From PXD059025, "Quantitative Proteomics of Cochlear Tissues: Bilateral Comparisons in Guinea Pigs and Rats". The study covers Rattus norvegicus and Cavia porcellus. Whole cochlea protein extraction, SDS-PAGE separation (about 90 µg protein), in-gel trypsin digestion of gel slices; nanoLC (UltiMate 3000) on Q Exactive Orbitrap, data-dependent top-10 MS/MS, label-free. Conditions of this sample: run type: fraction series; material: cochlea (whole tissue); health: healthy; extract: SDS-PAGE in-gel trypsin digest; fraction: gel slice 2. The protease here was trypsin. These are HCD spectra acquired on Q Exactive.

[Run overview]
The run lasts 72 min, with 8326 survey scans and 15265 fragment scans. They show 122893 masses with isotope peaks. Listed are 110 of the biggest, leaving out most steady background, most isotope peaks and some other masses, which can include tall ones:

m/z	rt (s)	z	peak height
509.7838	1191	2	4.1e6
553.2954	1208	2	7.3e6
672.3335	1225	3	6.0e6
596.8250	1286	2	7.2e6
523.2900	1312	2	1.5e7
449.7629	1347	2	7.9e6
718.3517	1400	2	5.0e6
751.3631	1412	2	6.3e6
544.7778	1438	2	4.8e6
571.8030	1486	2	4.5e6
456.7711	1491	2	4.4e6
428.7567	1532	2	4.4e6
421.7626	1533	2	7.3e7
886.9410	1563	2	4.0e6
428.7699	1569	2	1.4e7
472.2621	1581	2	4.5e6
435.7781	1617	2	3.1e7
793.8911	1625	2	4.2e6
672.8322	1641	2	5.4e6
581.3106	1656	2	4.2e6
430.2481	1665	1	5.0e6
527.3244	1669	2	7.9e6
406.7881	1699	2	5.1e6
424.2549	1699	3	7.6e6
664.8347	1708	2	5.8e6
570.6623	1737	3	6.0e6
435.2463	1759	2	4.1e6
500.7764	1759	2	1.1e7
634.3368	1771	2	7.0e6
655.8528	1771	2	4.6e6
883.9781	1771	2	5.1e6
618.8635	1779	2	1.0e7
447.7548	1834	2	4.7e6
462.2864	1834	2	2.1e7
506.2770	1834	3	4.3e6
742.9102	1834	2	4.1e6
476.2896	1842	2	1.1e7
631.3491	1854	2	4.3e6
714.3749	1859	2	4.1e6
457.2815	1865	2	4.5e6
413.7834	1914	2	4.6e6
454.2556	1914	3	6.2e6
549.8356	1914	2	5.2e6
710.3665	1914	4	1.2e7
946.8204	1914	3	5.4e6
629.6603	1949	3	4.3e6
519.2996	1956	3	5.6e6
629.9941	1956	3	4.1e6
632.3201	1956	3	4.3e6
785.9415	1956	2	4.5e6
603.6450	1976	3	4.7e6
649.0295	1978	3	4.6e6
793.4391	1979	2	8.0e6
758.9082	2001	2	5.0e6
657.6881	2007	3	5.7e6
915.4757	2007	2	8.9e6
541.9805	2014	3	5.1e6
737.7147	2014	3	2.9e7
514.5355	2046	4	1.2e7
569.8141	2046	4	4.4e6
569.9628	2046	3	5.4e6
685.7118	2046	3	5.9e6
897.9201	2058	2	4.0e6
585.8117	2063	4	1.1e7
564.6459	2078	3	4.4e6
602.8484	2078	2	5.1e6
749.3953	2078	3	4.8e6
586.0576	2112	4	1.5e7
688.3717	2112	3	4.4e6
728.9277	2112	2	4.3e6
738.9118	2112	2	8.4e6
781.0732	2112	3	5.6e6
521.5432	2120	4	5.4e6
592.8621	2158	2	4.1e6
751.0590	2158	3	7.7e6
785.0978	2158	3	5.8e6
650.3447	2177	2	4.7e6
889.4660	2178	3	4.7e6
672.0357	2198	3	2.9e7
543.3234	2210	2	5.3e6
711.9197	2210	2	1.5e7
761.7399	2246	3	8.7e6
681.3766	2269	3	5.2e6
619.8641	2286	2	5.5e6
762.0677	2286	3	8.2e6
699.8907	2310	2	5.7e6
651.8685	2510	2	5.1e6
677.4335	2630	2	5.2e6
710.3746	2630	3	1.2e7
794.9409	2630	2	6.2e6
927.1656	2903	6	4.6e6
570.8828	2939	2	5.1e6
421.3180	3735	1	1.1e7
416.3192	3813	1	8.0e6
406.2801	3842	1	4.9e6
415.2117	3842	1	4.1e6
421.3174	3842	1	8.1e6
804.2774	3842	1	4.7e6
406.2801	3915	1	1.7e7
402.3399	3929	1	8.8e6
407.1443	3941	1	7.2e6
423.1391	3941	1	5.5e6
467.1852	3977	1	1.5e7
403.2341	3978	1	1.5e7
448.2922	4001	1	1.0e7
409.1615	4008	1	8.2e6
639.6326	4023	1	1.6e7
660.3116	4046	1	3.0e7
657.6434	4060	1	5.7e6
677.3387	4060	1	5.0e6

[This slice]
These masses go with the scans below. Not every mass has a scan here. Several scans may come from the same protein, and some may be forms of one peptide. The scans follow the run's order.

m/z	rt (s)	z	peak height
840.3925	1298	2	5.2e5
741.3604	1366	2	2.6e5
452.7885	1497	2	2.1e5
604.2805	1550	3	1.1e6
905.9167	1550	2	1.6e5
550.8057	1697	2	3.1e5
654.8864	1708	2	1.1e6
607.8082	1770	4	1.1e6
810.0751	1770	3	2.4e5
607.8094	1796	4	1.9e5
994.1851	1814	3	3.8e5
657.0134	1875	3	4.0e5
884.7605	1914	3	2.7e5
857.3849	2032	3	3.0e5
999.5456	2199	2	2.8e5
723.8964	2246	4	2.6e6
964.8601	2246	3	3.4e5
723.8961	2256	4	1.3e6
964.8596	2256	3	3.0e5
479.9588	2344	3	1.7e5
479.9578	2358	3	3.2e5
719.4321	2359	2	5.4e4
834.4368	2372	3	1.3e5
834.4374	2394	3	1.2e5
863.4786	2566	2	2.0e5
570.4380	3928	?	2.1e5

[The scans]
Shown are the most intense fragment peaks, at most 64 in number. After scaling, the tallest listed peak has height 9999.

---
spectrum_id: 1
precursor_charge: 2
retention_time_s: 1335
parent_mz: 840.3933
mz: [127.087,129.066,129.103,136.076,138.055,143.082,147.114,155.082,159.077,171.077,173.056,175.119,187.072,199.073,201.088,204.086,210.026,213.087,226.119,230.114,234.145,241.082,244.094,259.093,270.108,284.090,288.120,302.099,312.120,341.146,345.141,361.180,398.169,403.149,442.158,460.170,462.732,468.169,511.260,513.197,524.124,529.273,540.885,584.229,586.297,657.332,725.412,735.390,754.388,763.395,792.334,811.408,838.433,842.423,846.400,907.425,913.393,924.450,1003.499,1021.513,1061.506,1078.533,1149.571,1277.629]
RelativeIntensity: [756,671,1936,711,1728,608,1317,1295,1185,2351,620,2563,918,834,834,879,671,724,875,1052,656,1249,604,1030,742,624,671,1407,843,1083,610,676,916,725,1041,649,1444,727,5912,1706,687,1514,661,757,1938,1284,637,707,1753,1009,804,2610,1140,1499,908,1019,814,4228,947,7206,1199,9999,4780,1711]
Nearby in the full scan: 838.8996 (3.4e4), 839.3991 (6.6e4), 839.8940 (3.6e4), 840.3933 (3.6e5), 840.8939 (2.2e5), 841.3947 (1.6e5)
Assignments: 175.12 -> y_1 +R, 529.27 -> y_5, 586.30 -> y_6 +G, 924.45 -> y_10, 462.73 -> y_10 2+, 1021.51 -> y_11 +P, 511.26 -> y_11 2+, 1078.53 -> y_12 +G, 1149.57 -> y_13 +A, 1277.63 -> y_15 +GA, 173.06 -> b_2 +DG, 302.10 -> b_3 +E, 403.15 -> b_4 +T, 460.17 -> b_5 +G, 907.43 -> y_10-NH3, 1003.50 -> y_11-H2O, 1061.51 -> y_12-NH3, 284.09 -> b_3-H2O, 442.16 -> b_5-H2O, 513.20 -> b_6-H2O, 584.23 -> b_7-H2O, 127.09 -> int. GP-CO, 129.07 -> int. GA, 143.08 -> int. AA, 155.08 -> int. GP, 159.08 -> int. TG, 187.07 -> int. GE, 226.12 -> int. AGP, 230.11 -> int. TGA, 270.11 -> int. GET-H2O, 288.12 -> int. GET, 345.14 -> int. GETG
Putative IDs:
1. DGETGAAGPPGPSGPAGER 0.99
From: Collagen alpha-1(II) chain (Col2a1, P05539, Rattus norvegicus)

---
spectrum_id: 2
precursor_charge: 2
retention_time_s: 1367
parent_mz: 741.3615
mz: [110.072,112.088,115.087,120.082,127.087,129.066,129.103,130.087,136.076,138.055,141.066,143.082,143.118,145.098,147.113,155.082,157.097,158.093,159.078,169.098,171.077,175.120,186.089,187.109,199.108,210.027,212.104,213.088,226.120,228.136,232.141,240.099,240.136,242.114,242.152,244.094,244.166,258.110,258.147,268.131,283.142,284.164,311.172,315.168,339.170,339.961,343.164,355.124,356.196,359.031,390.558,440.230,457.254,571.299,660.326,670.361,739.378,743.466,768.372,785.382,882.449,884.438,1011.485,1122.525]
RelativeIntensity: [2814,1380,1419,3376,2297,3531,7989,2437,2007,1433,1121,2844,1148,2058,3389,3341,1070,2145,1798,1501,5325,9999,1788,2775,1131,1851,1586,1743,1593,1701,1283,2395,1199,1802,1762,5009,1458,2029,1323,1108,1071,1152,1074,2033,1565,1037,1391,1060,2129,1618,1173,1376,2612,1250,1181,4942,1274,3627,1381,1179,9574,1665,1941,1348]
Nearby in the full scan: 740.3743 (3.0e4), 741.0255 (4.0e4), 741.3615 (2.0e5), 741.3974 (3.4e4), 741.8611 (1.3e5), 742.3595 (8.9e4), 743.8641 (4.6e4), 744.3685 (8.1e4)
Assignments: 175.12 -> y_1 +R, 232.14 -> y_2 +G, 457.25 -> y_4 +PQ, 571.30 -> y_5 +N, 670.36 -> y_6 +V, 785.38 -> y_7 +D, 882.45 -> y_8 +P, 1011.49 -> y_9 +E, 129.07 -> b_2 +GA, 244.09 -> b_3 +D, 343.16 -> b_4 +V, 1122.53 -> b_11, 158.09 -> y_1-NH3, 440.23 -> y_4-NH3, 768.37 -> y_7-NH3, 315.17 -> a_4, 283.14 -> int. PQG, 311.17 -> int. VNP, 112.09 -> imm R-NH3
Putative IDs:
1. GADVQEPDVNPQGR 0.99
From: C-type mannose receptor 2 (MRC2, H0VIL3, Cavia porcellus)

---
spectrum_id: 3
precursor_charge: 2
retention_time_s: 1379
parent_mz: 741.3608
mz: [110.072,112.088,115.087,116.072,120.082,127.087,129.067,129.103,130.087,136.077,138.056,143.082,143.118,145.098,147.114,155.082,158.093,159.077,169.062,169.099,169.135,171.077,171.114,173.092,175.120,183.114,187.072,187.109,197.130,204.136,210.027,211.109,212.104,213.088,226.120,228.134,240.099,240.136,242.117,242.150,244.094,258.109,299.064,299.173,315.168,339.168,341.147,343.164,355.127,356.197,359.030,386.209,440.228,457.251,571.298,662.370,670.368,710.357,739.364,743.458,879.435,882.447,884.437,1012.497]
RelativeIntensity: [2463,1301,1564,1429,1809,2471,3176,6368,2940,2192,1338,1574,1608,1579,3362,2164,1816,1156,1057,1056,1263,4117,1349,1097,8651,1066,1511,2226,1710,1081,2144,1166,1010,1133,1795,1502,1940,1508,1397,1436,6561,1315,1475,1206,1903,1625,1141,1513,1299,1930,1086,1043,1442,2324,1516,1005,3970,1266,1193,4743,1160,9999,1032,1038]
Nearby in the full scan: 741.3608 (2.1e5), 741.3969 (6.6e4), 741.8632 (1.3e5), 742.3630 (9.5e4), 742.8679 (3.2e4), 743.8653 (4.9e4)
The same precursor as scan 2 and at about the same time. The peaks in common include that scan's b_2, b_3, b_4, y_1, y_4, y_5, y_6 and y_8.
Assignments: 175.12 -> y_1 +R, 457.25 -> y_4 +PQG, 571.30 -> y_5 +N, 670.37 -> y_6 +V, 882.45 -> y_8 +PD, 129.07 -> b_2 +GA, 244.09 -> b_3 +D, 343.16 -> b_4 +V, 158.09 -> y_1-NH3, 440.23 -> y_4-NH3, 315.17 -> a_4, 112.09 -> imm R-NH3
Putative IDs:
1. GADVQEPDVNPQGR 0.99
From: C-type mannose receptor 2 (MRC2, H0VIL3, Cavia porcellus)

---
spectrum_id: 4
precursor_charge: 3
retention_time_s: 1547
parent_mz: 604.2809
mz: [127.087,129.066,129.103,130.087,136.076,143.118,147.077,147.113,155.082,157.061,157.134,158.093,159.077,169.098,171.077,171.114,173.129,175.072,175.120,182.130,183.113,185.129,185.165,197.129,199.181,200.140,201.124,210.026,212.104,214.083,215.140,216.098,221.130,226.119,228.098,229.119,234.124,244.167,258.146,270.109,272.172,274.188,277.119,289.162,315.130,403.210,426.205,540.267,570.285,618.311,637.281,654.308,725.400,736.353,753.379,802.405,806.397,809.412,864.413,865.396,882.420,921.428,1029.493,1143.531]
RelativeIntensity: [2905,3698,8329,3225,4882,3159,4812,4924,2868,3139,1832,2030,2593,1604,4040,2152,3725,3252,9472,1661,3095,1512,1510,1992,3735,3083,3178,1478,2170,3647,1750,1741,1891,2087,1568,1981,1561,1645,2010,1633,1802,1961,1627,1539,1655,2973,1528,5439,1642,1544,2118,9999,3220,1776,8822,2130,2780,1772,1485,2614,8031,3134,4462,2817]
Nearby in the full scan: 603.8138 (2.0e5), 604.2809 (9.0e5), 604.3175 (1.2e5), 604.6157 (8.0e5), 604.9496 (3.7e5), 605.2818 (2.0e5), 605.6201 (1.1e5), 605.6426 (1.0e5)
Assignments: 175.12 -> y_1 +R, 289.16 -> y_2 +N, 403.21 -> y_3 +N, 540.27 -> y_4 +H, 654.31 -> y_5 +N, 753.38 -> y_6 +V, 882.42 -> y_7 +E, 1029.49 -> y_8 +F, 1143.53 -> y_9 +N, 175.07 -> b_2 +SS, 158.09 -> y_1-NH3, 637.28 -> y_5-NH3, 736.35 -> y_6-NH3, 864.41 -> y_7-H2O, 865.40 -> y_7-NH3, 157.06 -> b_2-H2O, 214.08 -> b_3-H2O, 315.13 -> b_4-H2O, 147.08 -> a_2, 159.08 -> int. GT, 201.12 -> int. EV-CO, 216.10 -> int. TN, 229.12 -> int. EV, 277.12 -> int. FE
Putative IDs:
1. SSGTFSTNFEVNHNNR 0.99
From: Alpha-macroglobulin (Q60486, Cavia porcellus)

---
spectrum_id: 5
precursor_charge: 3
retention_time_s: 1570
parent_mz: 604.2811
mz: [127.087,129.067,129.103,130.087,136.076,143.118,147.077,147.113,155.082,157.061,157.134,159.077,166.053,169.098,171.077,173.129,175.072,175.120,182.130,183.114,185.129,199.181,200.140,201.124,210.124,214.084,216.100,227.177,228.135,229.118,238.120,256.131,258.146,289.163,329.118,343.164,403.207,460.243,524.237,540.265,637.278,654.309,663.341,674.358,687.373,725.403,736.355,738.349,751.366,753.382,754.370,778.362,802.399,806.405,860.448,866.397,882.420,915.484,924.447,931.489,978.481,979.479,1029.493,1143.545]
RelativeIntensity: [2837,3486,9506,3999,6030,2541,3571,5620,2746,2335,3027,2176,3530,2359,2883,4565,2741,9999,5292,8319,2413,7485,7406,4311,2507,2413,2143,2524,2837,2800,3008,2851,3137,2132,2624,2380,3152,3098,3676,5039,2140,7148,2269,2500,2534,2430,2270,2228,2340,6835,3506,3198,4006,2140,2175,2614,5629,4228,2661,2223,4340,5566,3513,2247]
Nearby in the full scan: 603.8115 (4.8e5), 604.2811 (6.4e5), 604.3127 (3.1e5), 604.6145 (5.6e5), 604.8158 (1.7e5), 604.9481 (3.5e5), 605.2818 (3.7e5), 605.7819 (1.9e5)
Same precursor as scan 4 and at about the same time. Shared peaks include scan 4's y_1, y_2, y_3, y_4, y_5, y_6, y_7 and y_8.
Assignments: 175.12 -> y_1 +R, 289.16 -> y_2 +N, 403.21 -> y_3 +N, 540.27 -> y_4 +H, 654.31 -> y_5 +N, 753.38 -> y_6 +V, 882.42 -> y_7 +E, 1029.49 -> y_8 +F, 175.07 -> b_2 +SS, 637.28 -> y_5-NH3, 736.36 -> y_6-NH3, 157.06 -> b_2-H2O, 214.08 -> b_3-H2O, 147.08 -> a_2, 343.16 -> int. EVN
Putative IDs:
1. SSGTFSTNFEVNHNNR 0.99
From: Alpha-macroglobulin (Q60486, Cavia porcellus)

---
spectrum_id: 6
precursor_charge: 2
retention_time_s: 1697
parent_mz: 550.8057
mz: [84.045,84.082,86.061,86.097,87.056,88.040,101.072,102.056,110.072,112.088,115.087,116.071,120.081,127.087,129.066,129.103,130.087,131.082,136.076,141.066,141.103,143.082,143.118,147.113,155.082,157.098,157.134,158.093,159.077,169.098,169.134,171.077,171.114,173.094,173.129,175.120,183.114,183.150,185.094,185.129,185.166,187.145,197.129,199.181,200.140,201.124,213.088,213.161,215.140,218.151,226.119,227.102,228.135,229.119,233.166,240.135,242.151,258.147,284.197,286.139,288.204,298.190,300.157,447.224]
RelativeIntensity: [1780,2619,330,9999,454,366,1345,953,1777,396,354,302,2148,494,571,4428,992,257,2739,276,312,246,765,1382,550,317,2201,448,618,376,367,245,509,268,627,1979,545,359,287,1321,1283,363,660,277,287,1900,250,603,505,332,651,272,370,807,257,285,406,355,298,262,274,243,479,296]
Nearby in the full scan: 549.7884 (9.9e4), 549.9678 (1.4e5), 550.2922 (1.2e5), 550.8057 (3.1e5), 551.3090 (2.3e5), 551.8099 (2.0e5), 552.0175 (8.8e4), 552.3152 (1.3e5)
Assignments: none
Putative IDs: unidentified

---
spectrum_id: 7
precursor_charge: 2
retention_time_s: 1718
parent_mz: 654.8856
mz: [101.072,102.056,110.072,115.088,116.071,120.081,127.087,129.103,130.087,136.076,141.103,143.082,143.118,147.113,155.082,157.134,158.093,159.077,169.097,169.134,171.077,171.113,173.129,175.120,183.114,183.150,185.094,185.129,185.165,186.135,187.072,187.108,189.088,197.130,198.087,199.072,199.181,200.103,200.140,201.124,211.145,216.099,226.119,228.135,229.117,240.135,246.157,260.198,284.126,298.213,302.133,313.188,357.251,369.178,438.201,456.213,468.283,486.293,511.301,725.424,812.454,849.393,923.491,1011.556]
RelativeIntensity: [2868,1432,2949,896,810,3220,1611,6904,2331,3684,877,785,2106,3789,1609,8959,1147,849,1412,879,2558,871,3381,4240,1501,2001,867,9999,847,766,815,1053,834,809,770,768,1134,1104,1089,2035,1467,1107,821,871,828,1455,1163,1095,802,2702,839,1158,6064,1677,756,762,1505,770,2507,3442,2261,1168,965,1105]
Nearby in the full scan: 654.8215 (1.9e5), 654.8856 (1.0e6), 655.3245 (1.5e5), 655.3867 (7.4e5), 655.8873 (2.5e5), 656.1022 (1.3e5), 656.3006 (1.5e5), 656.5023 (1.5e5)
Assignments: 147.11 -> y_1 +K, 260.20 -> y_2 +L, 357.25 -> y_3 +P, 486.29 -> y_4 +E, 725.42 -> y_7 +PAA, 812.45 -> y_8 +S, 1011.56 -> y_10 +AQ, 185.13 -> b_2 +AI, 298.21 -> b_3 +L, 129.10 -> y_1-H2O, 130.09 -> y_1-NH3, 468.28 -> y_4-H2O, 923.49 -> y_9-NH3, 157.13 -> a_2, 240.14 -> int. PAA, 313.19 -> int. LAQ, 369.18 -> int. PAAE, 101.07 -> imm Q, 102.06 -> imm E, 186.14 -> b_2 isotope
Putative IDs:
1. AILAQSPAAEPLK 0.99
From: Laminin subunit beta-1 (LAMB1, A0A286X8W2, Cavia porcellus)

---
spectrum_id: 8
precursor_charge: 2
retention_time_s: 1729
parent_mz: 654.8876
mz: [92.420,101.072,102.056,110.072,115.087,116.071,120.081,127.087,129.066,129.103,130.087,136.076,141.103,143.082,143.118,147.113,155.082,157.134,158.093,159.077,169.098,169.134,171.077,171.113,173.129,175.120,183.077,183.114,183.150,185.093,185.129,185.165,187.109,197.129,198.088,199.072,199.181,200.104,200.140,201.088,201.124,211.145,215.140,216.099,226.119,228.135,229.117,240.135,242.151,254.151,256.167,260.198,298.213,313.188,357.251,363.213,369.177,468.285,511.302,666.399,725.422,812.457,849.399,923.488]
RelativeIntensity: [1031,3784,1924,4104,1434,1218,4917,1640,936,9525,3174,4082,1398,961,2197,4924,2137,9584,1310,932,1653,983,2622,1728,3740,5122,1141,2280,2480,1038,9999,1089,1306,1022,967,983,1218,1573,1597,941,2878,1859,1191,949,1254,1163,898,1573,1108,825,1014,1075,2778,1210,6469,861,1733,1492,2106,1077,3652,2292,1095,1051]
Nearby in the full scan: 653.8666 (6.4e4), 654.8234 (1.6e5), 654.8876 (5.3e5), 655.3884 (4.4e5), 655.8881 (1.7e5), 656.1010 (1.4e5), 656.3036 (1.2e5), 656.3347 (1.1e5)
The same precursor as scan 7 and at about the same time. The peaks in common include that scan's b_2, b_3, y_1, y_2, y_3, y_7 and y_8.
Assignments: 147.11 -> y_1 +K, 260.20 -> y_2 +L, 357.25 -> y_3 +P, 725.42 -> y_7, 363.21 -> y_7 2+, 812.46 -> y_8 +S, 185.13 -> b_2 +AI, 298.21 -> b_3 +L, 129.10 -> y_1-H2O, 130.09 -> y_1-NH3, 468.29 -> y_4-H2O, 923.49 -> y_9-NH3, 157.13 -> a_2, 240.14 -> int. PAA, 313.19 -> int. LAQ, 369.18 -> int. PAAE, 101.07 -> imm Q, 102.06 -> imm E
Putative IDs:
1. AILAQSPAAEPLK 0.99
From: Laminin subunit beta-1 (LAMB1, A0A286X8W2, Cavia porcellus)

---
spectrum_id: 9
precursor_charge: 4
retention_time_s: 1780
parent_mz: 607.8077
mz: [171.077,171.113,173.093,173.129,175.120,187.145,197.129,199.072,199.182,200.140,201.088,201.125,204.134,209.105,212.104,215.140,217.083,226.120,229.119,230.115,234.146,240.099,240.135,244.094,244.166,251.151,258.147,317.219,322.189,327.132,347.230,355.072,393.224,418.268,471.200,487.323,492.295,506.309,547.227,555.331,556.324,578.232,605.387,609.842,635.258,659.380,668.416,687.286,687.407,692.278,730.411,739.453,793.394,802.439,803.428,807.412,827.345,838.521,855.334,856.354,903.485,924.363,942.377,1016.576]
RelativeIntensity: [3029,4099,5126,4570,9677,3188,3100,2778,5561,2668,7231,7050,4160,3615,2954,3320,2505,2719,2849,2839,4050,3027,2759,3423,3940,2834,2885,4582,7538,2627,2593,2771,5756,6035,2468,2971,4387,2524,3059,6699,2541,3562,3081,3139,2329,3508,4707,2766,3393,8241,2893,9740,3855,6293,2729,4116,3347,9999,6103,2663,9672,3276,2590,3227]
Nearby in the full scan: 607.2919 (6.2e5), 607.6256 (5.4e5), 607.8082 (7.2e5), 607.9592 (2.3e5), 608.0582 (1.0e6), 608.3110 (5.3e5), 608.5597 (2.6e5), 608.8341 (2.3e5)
Assignments: 234.15 -> y_2 +SK, 347.23 -> y_3 +L, 418.27 -> y_4 +A, 555.33 -> y_5 +H, 668.42 -> y_6 +L, 739.45 -> y_7 +A, 838.52 -> y_8 +V, 201.13 -> y_4-NH3 2+, 240.10 -> b_2-NH3, 578.23 -> b_5-NH3, 635.26 -> b_6-NH3, 692.28 -> b_7-NH3, 855.33 -> b_8-NH3, 942.38 -> b_9-NH3, 471.20 -> b_9-H2O 2+, 687.29 -> b_13-NH3 2+, 322.19 -> int. ALH
Putative IDs:
1. QQNSHGGYSSTQDTVVALHALSK 0.90
From: Alpha-macroglobulin (Q60486, Cavia porcellus)

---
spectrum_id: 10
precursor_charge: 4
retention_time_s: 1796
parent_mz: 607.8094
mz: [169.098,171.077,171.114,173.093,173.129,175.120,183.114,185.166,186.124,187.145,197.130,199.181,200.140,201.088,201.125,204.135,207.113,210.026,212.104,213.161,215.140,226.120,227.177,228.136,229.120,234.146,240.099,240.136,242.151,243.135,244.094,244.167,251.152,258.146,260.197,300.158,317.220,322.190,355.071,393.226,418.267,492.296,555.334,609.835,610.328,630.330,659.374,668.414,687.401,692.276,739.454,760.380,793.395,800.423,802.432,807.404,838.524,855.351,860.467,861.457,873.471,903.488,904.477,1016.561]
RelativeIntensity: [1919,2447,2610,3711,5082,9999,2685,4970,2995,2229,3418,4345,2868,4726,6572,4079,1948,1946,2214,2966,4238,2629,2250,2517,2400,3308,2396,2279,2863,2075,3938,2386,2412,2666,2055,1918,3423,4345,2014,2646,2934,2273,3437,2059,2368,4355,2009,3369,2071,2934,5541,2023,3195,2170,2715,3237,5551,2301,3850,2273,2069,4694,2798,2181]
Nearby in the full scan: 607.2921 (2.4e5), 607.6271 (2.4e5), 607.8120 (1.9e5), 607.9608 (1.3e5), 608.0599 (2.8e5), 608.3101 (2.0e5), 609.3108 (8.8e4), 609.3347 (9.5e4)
Same precursor as scan 9 and at about the same time. The peaks in common include that scan's y_2, y_4, y_5, y_6, y_7 and y_8.
Assignments: 234.15 -> y_2 +SK, 418.27 -> y_4 +AL, 555.33 -> y_5 +H, 668.41 -> y_6 +L, 739.45 -> y_7 +A, 838.52 -> y_8 +V, 860.47 -> y_16 2+, 201.13 -> y_4-NH3 2+, 240.10 -> b_2-NH3, 692.28 -> b_7-NH3, 855.35 -> b_8-NH3
Putative IDs:
1. QQNSHGGYSSTQDTVVALHALSK 0.90
From: Alpha-macroglobulin (Q60486, Cavia porcellus)

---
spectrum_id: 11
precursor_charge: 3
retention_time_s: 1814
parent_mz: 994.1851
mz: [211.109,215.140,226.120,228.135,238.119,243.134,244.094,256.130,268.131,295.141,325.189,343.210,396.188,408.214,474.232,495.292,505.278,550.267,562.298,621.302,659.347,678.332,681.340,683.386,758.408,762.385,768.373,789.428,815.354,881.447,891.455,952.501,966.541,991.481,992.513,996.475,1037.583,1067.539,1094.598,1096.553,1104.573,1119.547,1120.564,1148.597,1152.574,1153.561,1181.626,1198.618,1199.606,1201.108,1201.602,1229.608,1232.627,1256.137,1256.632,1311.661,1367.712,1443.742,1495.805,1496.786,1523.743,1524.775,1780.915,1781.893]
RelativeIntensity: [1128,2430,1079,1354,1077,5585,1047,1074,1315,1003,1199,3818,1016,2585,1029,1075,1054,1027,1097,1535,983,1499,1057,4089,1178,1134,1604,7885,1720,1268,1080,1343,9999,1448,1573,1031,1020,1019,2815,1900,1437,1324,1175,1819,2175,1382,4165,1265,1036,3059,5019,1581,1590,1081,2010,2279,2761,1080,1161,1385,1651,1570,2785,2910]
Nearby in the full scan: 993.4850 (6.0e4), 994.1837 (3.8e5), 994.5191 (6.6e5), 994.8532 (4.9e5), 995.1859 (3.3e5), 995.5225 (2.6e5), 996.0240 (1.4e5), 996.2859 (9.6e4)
Assignments: 408.21 -> y_4, 681.34 -> y_7 +SSV, 768.37 -> y_8 +S, 881.45 -> y_9 +L, 952.50 -> y_10 +A, 1523.74 -> y_16, 762.39 -> y_16 2+, 1104.57 -> y_23 2+, 1198.62 -> y_25 2+ +TS, 1256.14 -> y_26 2+ +D, 243.13 -> b_2 +IE, 1067.54 -> y_22-NH3 2+, 1311.66 -> y_27-NH3 2+, 1781.89 -> b_18-H2O, 891.46 -> b_18-H2O 2+, 215.14 -> a_2, 238.12 -> int. PSA-H2O, 256.13 -> int. PSA, 1256.63 -> y_26 2+ isotope
Putative IDs:
1. IEVQDTSGGTTVLRPSASTQALSSSVSSSK 0.90
From: DNA damage-binding protein 1 (DDB1, A0A286XPJ3, Cavia porcellus)

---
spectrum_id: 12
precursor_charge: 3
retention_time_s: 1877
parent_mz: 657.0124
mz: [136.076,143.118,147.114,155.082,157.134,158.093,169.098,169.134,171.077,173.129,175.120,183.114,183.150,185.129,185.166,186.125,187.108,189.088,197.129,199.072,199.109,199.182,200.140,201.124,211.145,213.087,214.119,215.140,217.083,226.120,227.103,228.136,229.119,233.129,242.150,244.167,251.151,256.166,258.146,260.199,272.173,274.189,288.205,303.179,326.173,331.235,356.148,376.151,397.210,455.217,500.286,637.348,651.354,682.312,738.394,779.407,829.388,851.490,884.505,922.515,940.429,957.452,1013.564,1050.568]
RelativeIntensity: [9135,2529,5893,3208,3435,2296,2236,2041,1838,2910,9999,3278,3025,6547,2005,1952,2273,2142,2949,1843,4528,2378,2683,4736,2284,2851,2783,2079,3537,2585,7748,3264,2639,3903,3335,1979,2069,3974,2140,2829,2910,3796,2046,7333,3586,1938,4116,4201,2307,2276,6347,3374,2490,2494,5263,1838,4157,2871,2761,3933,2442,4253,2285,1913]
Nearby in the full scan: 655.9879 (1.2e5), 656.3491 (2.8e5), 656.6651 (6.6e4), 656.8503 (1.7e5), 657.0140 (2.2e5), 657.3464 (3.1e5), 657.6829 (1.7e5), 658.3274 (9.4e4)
Assignments: 175.12 -> y_1 +R, 274.19 -> y_2 +V, 500.29 -> y_4 +PE, 637.35 -> y_5 +H, 738.39 -> y_6 +T, 922.52 -> y_8 +AL, 1050.57 -> y_9 +Q, 211.15 -> b_2 +LP, 158.09 -> y_1-NH3, 183.15 -> a_2, 326.17 -> int. PEV, 376.15 -> int. PYD, 136.08 -> imm Y
Putative IDs:
1. LPYDVTTEQALTHPEVR 0.99
From: IQ motif containing GTPase activating protein 2 (IQGAP2, H0W616, Cavia porcellus)

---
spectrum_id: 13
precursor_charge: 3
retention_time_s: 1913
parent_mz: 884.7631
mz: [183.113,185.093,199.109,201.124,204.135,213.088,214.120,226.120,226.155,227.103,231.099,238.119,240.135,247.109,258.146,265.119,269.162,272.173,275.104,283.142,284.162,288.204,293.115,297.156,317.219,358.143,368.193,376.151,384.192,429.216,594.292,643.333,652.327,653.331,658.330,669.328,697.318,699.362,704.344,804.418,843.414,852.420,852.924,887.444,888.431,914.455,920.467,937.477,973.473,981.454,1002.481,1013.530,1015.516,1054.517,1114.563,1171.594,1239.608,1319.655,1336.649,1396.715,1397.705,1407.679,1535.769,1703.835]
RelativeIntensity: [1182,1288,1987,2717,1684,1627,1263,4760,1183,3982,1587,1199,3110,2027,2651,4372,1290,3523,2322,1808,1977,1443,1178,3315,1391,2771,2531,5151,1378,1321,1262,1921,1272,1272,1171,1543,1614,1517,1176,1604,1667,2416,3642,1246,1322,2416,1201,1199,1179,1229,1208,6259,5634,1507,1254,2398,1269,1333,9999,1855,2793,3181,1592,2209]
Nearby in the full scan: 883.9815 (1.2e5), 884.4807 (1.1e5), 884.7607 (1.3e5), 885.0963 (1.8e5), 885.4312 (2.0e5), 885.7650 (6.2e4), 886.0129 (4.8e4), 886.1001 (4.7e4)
Assignments: 652.33 -> y_4, 914.46 -> y_6 +YV, 1015.52 -> y_7 +T, 1239.61 -> y_9 +SH, 1336.65 -> y_10 +P, 1407.68 -> y_11 +A, 704.34 -> y_11 2+, 1535.77 -> y_13 +GA, 1703.84 -> y_15 +PA, 852.42 -> y_15 2+, 293.12 -> b_2 +EY, 843.41 -> y_15-H2O 2+, 275.10 -> b_2-H2O, 376.15 -> b_3-H2O, 265.12 -> a_2, 226.12 -> int. PAG, 240.14 -> int. AAP, 297.16 -> int. PAGA, 368.19 -> int. PAGAA, 852.92 -> y_15 2+ isotope
Putative IDs:
1. EYTVTEPEPAGAAPSHTYVYQWR 0.90
From: Nidogen-1 (NID1, H0VRI9, Cavia porcellus)

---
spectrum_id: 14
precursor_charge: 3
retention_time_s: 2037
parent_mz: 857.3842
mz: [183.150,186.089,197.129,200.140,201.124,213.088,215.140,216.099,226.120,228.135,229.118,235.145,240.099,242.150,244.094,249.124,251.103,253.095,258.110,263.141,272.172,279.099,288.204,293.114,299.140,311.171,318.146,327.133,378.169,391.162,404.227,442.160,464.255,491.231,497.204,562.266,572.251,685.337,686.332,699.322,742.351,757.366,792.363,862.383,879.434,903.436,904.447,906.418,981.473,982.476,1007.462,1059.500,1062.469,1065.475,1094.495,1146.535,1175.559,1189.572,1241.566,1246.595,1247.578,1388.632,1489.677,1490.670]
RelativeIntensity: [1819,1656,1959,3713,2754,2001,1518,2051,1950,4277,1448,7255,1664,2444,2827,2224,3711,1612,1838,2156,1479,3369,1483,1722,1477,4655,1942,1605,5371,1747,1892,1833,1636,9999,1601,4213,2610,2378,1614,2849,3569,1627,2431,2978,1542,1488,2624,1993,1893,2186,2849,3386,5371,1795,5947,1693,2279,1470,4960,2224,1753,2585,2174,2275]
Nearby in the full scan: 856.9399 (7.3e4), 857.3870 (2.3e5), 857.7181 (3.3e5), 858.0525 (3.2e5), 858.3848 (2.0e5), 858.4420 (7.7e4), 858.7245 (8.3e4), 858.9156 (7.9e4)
Assignments: 491.23 -> y_4, 562.27 -> y_5 +A, 699.32 -> y_6 +H, 862.38 -> y_7 +Y, 1062.47 -> y_9 +AE, 1175.56 -> y_10 +I, 1246.60 -> y_11 +A, 263.14 -> b_2 +VY, 378.17 -> b_3 +D, 1490.67 -> b_12-H2O, 235.15 -> a_2, 391.16 -> int. NEF, 442.16 -> int. YDY
Putative IDs:
1. VYDYYETNEFAIAEYHAPC[+57.0215]SK 0.90
From: Alpha-macroglobulin (Q60486, Cavia porcellus)

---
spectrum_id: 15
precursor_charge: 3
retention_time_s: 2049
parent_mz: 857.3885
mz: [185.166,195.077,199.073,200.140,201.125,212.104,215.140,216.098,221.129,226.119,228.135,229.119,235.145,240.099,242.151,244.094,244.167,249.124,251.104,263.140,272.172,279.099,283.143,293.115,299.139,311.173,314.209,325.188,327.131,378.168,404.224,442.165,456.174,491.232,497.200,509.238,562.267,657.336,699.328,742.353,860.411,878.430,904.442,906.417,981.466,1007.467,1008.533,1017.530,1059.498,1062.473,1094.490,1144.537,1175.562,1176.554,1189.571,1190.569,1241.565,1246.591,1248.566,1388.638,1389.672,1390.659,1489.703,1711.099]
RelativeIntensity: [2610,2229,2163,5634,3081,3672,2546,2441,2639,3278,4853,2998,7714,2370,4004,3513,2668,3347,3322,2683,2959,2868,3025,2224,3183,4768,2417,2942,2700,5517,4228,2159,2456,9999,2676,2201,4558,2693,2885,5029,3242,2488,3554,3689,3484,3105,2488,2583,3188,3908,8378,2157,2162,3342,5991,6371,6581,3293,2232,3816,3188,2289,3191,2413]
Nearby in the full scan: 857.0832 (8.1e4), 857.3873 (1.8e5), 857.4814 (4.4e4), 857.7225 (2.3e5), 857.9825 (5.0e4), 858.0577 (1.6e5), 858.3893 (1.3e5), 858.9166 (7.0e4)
The same precursor as scan 14 and at about the same time. The peaks in common include that scan's b_2, b_3, y_4, y_5, y_6, y_9, y_10 and y_11.
Assignments: 491.23 -> y_4, 562.27 -> y_5 +A, 699.33 -> y_6 +H, 1062.47 -> y_9 +AEY, 1175.56 -> y_10 +I, 1246.59 -> y_11 +A, 263.14 -> b_2 +VY, 378.17 -> b_3 +D, 860.41 -> y_15-H2O 2+, 235.15 -> a_2, 442.17 -> int. YDY
Putative IDs:
1. VYDYYETNEFAIAEYHAPC[+57.0215]SK 0.90
From: Alpha-macroglobulin (Q60486, Cavia porcellus)

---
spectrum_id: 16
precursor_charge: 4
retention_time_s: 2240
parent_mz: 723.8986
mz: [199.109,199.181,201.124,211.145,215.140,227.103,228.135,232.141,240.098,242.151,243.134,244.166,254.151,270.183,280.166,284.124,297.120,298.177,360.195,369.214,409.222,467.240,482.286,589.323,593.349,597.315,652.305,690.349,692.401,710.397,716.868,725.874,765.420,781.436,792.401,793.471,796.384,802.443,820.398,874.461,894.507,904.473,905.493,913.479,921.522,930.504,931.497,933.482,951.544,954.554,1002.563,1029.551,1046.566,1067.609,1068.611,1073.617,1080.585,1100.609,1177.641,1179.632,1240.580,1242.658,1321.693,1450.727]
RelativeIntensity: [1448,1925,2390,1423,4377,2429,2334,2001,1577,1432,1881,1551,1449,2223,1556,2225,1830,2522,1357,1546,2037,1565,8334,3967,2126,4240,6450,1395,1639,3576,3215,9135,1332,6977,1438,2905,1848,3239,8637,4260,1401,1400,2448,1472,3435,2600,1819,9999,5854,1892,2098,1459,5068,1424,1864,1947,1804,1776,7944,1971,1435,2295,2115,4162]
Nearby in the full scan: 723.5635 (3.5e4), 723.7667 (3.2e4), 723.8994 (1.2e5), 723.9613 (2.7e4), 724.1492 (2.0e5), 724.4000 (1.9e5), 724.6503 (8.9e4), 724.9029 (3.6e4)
Assignments: 232.14 -> y_2 +GR, 482.29 -> y_4 +HL, 597.32 -> y_5 +D, 710.40 -> y_6 +I, 781.44 -> y_7 +A, 894.51 -> y_8 +I, 951.54 -> y_9 +G, 1080.59 -> y_10 +E, 1177.64 -> y_11 +P, 589.32 -> y_11 2+, 1321.69 -> y_13 +GS, 874.46 -> y_17 2+, 1242.66 -> y_25 2+, 409.22 -> b_4, 652.31 -> b_7 +GGE, 820.40 -> b_9 +PA, 933.48 -> b_10 +I, 467.24 -> b_10 2+, 1046.57 -> b_11 +L, 254.15 -> b_3-H2O, 244.17 -> a_3, 792.40 -> a_9, 905.49 -> a_10, 199.11 -> int. EP-CO, 201.12 -> int. SL, 227.10 -> int. EP, 228.14 -> int. VQ, 242.15 -> int. GIA, 284.12 -> int. GEP
Putative IDs:
1. ASLHGGEPAILVQQGLGSPEGIAIDHLGR 0.99
From: Nidogen-1 (NID1, H0VRI9, Cavia porcellus)

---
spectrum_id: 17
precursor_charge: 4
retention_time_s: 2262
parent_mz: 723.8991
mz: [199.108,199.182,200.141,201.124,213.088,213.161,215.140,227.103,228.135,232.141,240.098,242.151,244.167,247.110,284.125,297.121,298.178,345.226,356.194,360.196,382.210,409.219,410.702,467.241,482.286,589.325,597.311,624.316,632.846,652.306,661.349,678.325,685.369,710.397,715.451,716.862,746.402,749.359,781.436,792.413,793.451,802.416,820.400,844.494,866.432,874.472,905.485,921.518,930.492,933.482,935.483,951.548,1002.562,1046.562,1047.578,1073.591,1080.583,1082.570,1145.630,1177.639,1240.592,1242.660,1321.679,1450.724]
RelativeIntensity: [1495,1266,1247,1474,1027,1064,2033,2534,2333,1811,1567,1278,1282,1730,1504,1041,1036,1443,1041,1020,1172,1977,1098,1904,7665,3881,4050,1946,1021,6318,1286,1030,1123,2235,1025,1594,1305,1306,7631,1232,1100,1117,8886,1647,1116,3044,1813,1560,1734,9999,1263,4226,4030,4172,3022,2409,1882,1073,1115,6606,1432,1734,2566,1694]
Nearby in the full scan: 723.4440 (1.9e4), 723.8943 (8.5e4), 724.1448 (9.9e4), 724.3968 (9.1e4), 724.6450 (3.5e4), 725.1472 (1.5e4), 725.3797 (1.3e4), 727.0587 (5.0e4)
The same precursor as scan 16 and at about the same time. Recurring here: scan 16's y_7, y_9, y_10, y_11, y_11 2+, y_13, y_17 2+ and y_25 2+.
Assignments: 232.14 -> y_2 +GR, 345.23 -> y_3 +L, 482.29 -> y_4 +H, 597.31 -> y_5 +D, 710.40 -> y_6 +I, 781.44 -> y_7 +A, 951.55 -> y_9 +GI, 1080.58 -> y_10 +E, 1177.64 -> y_11 +P, 589.33 -> y_11 2+, 632.85 -> y_12 2+ +S, 1321.68 -> y_13 +G, 661.35 -> y_13 2+, 746.40 -> y_15 2+ +GL, 874.47 -> y_17 2+ +QQ, 1242.66 -> y_25 2+, 409.22 -> b_4, 652.31 -> b_7 +GGE, 749.36 -> b_8 +P, 820.40 -> b_9 +A, 410.70 -> b_9 2+, 933.48 -> b_10 +I, 467.24 -> b_10 2+, 1046.56 -> b_11 +L, 1145.63 -> b_12 +V, 382.21 -> y_7-H2O 2+, 624.32 -> y_12-NH3 2+, 244.17 -> a_3, 905.49 -> a_10, 199.11 -> int. EP-CO, 200.14 -> int. VQ-CO, 201.12 -> int. SL, 213.16 -> int. LV, 227.10 -> int. EP, 228.14 -> int. VQ, 242.15 -> int. GIA, 284.13 -> int. GEP, 356.19 -> int. VQQ
Putative IDs:
1. ASLHGGEPAILVQQGLGSPEGIAIDHLGR 0.99
From: Nidogen-1 (NID1, H0VRI9, Cavia porcellus)

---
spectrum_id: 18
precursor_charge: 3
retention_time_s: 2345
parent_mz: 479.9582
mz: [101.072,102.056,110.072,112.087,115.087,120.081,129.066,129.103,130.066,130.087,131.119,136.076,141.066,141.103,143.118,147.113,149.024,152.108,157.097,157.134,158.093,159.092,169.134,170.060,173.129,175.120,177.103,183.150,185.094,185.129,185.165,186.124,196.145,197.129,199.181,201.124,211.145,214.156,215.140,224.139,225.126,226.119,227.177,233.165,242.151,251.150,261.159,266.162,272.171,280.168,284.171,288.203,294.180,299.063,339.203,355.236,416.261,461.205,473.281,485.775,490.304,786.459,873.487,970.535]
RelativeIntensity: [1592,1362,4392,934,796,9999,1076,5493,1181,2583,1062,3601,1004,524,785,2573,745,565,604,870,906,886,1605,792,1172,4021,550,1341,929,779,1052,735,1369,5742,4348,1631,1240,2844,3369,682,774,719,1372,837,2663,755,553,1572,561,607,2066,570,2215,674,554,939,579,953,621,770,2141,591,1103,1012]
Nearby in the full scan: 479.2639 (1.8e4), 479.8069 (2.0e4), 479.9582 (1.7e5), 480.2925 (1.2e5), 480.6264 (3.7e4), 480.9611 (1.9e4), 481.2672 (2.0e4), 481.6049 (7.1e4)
Assignments: 147.11 -> y_1 +K, 284.17 -> y_2 +H, 786.46 -> y_6, 873.49 -> y_7 +S, 970.54 -> y_8 +P, 485.78 -> y_8 2+, 227.18 -> b_2 +IL, 355.24 -> b_3 +Q, 129.10 -> y_1-H2O, 130.09 -> y_1-NH3, 266.16 -> y_2-H2O, 199.18 -> a_2, 339.20 -> int. QLP, 461.21 -> int. PSFE, 101.07 -> imm Q, 102.06 -> imm E, 110.07 -> imm H, 120.08 -> imm F
Putative IDs:
1. ILQLPSFELLHK 0.99
From: DNA damage-binding protein 1 (DDB1, A0A286XPJ3, Cavia porcellus)

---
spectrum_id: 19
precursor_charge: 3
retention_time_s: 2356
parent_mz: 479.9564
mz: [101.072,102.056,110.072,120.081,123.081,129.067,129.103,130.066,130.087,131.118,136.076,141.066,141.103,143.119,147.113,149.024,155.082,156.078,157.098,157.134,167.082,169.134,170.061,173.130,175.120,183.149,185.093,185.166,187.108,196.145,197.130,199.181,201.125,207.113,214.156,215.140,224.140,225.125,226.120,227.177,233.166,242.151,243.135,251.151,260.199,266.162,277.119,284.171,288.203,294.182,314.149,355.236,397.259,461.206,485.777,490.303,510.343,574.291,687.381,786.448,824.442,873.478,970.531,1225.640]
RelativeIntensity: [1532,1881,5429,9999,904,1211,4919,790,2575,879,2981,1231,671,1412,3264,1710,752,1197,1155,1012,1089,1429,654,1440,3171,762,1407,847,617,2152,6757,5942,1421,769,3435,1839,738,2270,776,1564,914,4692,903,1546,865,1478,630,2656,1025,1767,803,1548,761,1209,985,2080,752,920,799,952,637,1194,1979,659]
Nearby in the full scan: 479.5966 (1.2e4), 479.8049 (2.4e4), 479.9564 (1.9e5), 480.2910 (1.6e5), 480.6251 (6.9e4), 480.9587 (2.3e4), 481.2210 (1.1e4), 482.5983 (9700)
Same precursor as scan 18 and at about the same time. The peaks in common include that scan's b_2, b_3, y_1, y_2, y_6, y_7, y_8 and y_8 2+.
Assignments: 147.11 -> y_1 +K, 284.17 -> y_2 +H, 397.26 -> y_3 +L, 510.34 -> y_4 +L, 786.45 -> y_6 +FE, 873.48 -> y_7 +S, 970.53 -> y_8 +P, 485.78 -> y_8 2+, 227.18 -> b_2 +IL, 355.24 -> b_3 +Q, 129.10 -> y_1-H2O, 130.09 -> y_1-NH3, 266.16 -> y_2-H2O, 199.18 -> a_2, 461.21 -> int. PSFE, 574.29 -> int. PSFEL, 101.07 -> imm Q, 102.06 -> imm E, 110.07 -> imm H, 120.08 -> imm F
Putative IDs:
1. ILQLPSFELLHK 0.99
From: DNA damage-binding protein 1 (DDB1, A0A286XPJ3, Cavia porcellus)

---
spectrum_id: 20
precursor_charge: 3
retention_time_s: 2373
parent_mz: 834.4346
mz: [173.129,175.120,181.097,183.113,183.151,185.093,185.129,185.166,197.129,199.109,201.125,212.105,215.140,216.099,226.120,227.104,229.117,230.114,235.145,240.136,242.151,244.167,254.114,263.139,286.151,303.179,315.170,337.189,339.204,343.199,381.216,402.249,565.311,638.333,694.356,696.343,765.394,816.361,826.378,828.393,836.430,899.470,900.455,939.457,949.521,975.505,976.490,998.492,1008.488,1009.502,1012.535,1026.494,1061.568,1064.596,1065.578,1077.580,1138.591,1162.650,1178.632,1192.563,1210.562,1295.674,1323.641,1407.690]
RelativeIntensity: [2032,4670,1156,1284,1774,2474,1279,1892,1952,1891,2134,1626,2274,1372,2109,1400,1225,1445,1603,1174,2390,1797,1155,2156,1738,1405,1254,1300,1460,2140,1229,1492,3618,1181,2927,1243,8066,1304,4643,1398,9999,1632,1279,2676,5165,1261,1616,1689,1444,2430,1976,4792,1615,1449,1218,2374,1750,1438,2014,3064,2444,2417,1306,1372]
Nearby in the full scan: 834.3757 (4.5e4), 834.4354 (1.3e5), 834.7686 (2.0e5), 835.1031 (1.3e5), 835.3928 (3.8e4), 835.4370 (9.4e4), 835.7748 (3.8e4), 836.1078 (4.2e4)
Assignments: 175.12 -> y_1 +R, 303.18 -> y_2 +Q, 402.25 -> y_3 +V, 565.31 -> y_4 +Y, 694.36 -> y_5 +E, 765.39 -> y_6 +A, 836.43 -> y_7 +A, 949.52 -> y_8 +L, 1077.58 -> y_9 +Q, 1178.63 -> y_10 +T, 263.14 -> b_2 +VY, 826.38 -> b_6, 939.46 -> b_7 +L, 1026.49 -> b_8 +S, 286.15 -> y_2-NH3, 1008.49 -> b_8-H2O, 1192.56 -> b_10-H2O, 1407.69 -> b_12-NH3, 235.15 -> a_2, 998.49 -> a_8, 173.13 -> int. LS-CO, 183.11 -> int. LS-H2O, 185.09 -> int. SP, 185.13 -> int. LA, 197.13 -> int. IT-H2O, 201.13 -> int. LS, 212.11 -> int. TQ-H2O, 215.14 -> int. IT, 229.12 -> int. DL, 230.11 -> int. TQ, 242.15 -> int. QL, 343.20 -> int. ITQ
Putative IDs:
1. VYYREDLSPSITQLAAEYVQR 0.99
From: Nidogen-1 (NID1, H0VRI9, Cavia porcellus)

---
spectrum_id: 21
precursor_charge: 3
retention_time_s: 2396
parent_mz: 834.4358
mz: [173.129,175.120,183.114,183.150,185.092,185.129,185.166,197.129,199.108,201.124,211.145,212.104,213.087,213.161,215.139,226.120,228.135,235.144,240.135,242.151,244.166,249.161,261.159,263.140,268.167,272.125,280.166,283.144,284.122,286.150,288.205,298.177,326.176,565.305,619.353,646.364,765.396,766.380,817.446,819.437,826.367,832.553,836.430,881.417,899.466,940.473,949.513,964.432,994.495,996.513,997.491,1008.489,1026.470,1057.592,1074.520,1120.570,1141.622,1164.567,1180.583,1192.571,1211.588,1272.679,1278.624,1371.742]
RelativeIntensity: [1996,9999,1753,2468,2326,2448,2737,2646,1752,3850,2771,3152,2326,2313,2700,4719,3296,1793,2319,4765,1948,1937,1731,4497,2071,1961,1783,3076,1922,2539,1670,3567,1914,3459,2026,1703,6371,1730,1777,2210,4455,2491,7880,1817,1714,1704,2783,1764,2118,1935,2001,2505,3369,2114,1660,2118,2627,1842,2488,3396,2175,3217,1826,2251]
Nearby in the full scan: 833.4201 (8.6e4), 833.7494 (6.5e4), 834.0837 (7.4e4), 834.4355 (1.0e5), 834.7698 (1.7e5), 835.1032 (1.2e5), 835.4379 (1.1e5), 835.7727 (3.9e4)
The same precursor as scan 20 and at about the same time. Shared peaks include scan 20's b_2, b_6, y_1, y_4, y_6, y_7 and y_8.
Assignments: 175.12 -> y_1 +R, 565.31 -> y_4 +YVQ, 765.40 -> y_6 +AE, 836.43 -> y_7 +A, 949.51 -> y_8 +L, 646.36 -> y_11 2+ +ITQ, 263.14 -> b_2 +VY, 826.37 -> b_6, 1026.47 -> b_8 +LS, 286.15 -> y_2-NH3, 283.14 -> b_4-NH3 2+, 1008.49 -> b_8-H2O, 1192.57 -> b_10-H2O, 235.14 -> a_2, 272.13 -> int. SPS, 280.17 -> int. LSP-H2O, 298.18 -> int. LSP
Putative IDs:
1. VYYREDLSPSITQLAAEYVQR 0.90
From: Nidogen-1 (NID1, H0VRI9, Cavia porcellus)

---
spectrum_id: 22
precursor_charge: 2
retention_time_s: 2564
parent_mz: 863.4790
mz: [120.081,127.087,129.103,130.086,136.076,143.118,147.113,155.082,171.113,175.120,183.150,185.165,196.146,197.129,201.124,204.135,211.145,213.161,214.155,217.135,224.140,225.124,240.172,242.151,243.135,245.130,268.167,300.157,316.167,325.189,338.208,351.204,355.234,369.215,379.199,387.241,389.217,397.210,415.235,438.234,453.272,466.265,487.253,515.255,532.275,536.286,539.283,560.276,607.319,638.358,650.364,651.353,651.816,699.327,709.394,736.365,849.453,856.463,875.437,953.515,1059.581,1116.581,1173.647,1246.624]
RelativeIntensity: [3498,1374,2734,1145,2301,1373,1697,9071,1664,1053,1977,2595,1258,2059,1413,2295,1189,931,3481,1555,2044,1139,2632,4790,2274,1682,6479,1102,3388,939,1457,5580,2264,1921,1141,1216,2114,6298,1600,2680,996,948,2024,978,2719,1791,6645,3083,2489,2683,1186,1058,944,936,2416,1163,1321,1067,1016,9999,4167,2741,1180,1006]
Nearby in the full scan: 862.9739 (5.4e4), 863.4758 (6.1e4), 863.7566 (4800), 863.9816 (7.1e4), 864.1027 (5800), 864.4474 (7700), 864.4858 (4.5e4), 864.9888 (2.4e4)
Assignments: 147.11 -> y_1 +K, 204.14 -> y_2 +G, 351.20 -> y_3 +F, 438.23 -> y_4 +S, 539.28 -> y_5 +T, 638.36 -> y_6 +V, 709.39 -> y_7 +A, 856.46 -> y_8 +F, 953.52 -> y_9 +P, 1116.58 -> y_10 +Y, 213.16 -> b_2 +VL, 129.10 -> y_1-H2O, 130.09 -> y_1-NH3, 185.17 -> a_2, 268.17 -> int. LPG, 300.16 -> int. GLE, 316.17 -> int. PFA, 397.21 -> int. PGLE, 415.24 -> int. PFAV, 560.28 -> int. PGLEY, 120.08 -> imm F, 136.08 -> imm Y
Putative IDs:
1. VLPGLEYPFAVTSFGK at M+1 0.99
From: Nidogen-1 (NID1, H0VRI9, Cavia porcellus)

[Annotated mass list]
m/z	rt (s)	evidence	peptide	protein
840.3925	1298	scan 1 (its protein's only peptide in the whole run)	DGETGAAGPPGPSGPAGER	Col2a1 (rests on one peptide)
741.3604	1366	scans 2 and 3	GADVQEPDVNPQGR	MRC2
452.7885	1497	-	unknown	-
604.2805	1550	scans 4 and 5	SSGTFSTNFEVNHNNR	Alpha-macroglobulin (Q60486)
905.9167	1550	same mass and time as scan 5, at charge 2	SSGTFSTNFEVNHNNR	Alpha-macroglobulin (Q60486)
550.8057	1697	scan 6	unknown	-
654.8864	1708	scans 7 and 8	AILAQSPAAEPLK	LAMB1
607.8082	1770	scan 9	QQNSHGGYSSTQDTVVALHALSK	Alpha-macroglobulin (Q60486)
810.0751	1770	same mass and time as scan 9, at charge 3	QQNSHGGYSSTQDTVVALHALSK	Alpha-macroglobulin (Q60486)
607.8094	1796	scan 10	QQNSHGGYSSTQDTVVALHALSK	Alpha-macroglobulin (Q60486)
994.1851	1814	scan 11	IEVQDTSGGTTVLRPSASTQALSSSVSSSK	DDB1
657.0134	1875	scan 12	LPYDVTTEQALTHPEVR	IQGAP2
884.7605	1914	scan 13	EYTVTEPEPAGAAPSHTYVYQWR	NID1
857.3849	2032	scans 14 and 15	VYDYYETNEFAIAEYHAPC[+57.0215]SK	Alpha-macroglobulin (Q60486)
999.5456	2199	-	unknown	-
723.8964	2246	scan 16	ASLHGGEPAILVQQGLGSPEGIAIDHLGR	NID1
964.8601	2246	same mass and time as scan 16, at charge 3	ASLHGGEPAILVQQGLGSPEGIAIDHLGR	NID1
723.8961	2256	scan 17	ASLHGGEPAILVQQGLGSPEGIAIDHLGR	NID1
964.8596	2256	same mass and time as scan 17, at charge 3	ASLHGGEPAILVQQGLGSPEGIAIDHLGR	NID1
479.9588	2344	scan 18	ILQLPSFELLHK	DDB1
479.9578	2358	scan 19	ILQLPSFELLHK	DDB1
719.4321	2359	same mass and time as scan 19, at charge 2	ILQLPSFELLHK	DDB1
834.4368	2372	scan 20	VYYREDLSPSITQLAAEYVQR	NID1
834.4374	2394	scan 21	VYYREDLSPSITQLAAEYVQR	NID1
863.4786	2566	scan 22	VLPGLEYPFAVTSFGK at M+1	NID1
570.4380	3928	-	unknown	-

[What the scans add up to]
- Scans 4, 5, 9, 10, 14 and 15: 3 peptides of Alpha-macroglobulin (Q60486, Cavia porcellus). These scans cover residues 1243-1265, 1284-1299 and 1451-1471 of its 1476 residues.
- Scans 11, 18 and 19: 2 peptides of DNA damage-binding protein 1 (DDB1, A0A286XPJ3, Cavia porcellus). These scans cover residues 568-579 and 740-769 of its 1140 residues.
- Scans 13, 16, 17, 20, 21 and 22: 4 peptides of Nidogen-1 (NID1, H0VRI9, Cavia porcellus). These scans cover residues 120-140, 580-602, 997-1025 and 1138-1153 of its 1239 residues.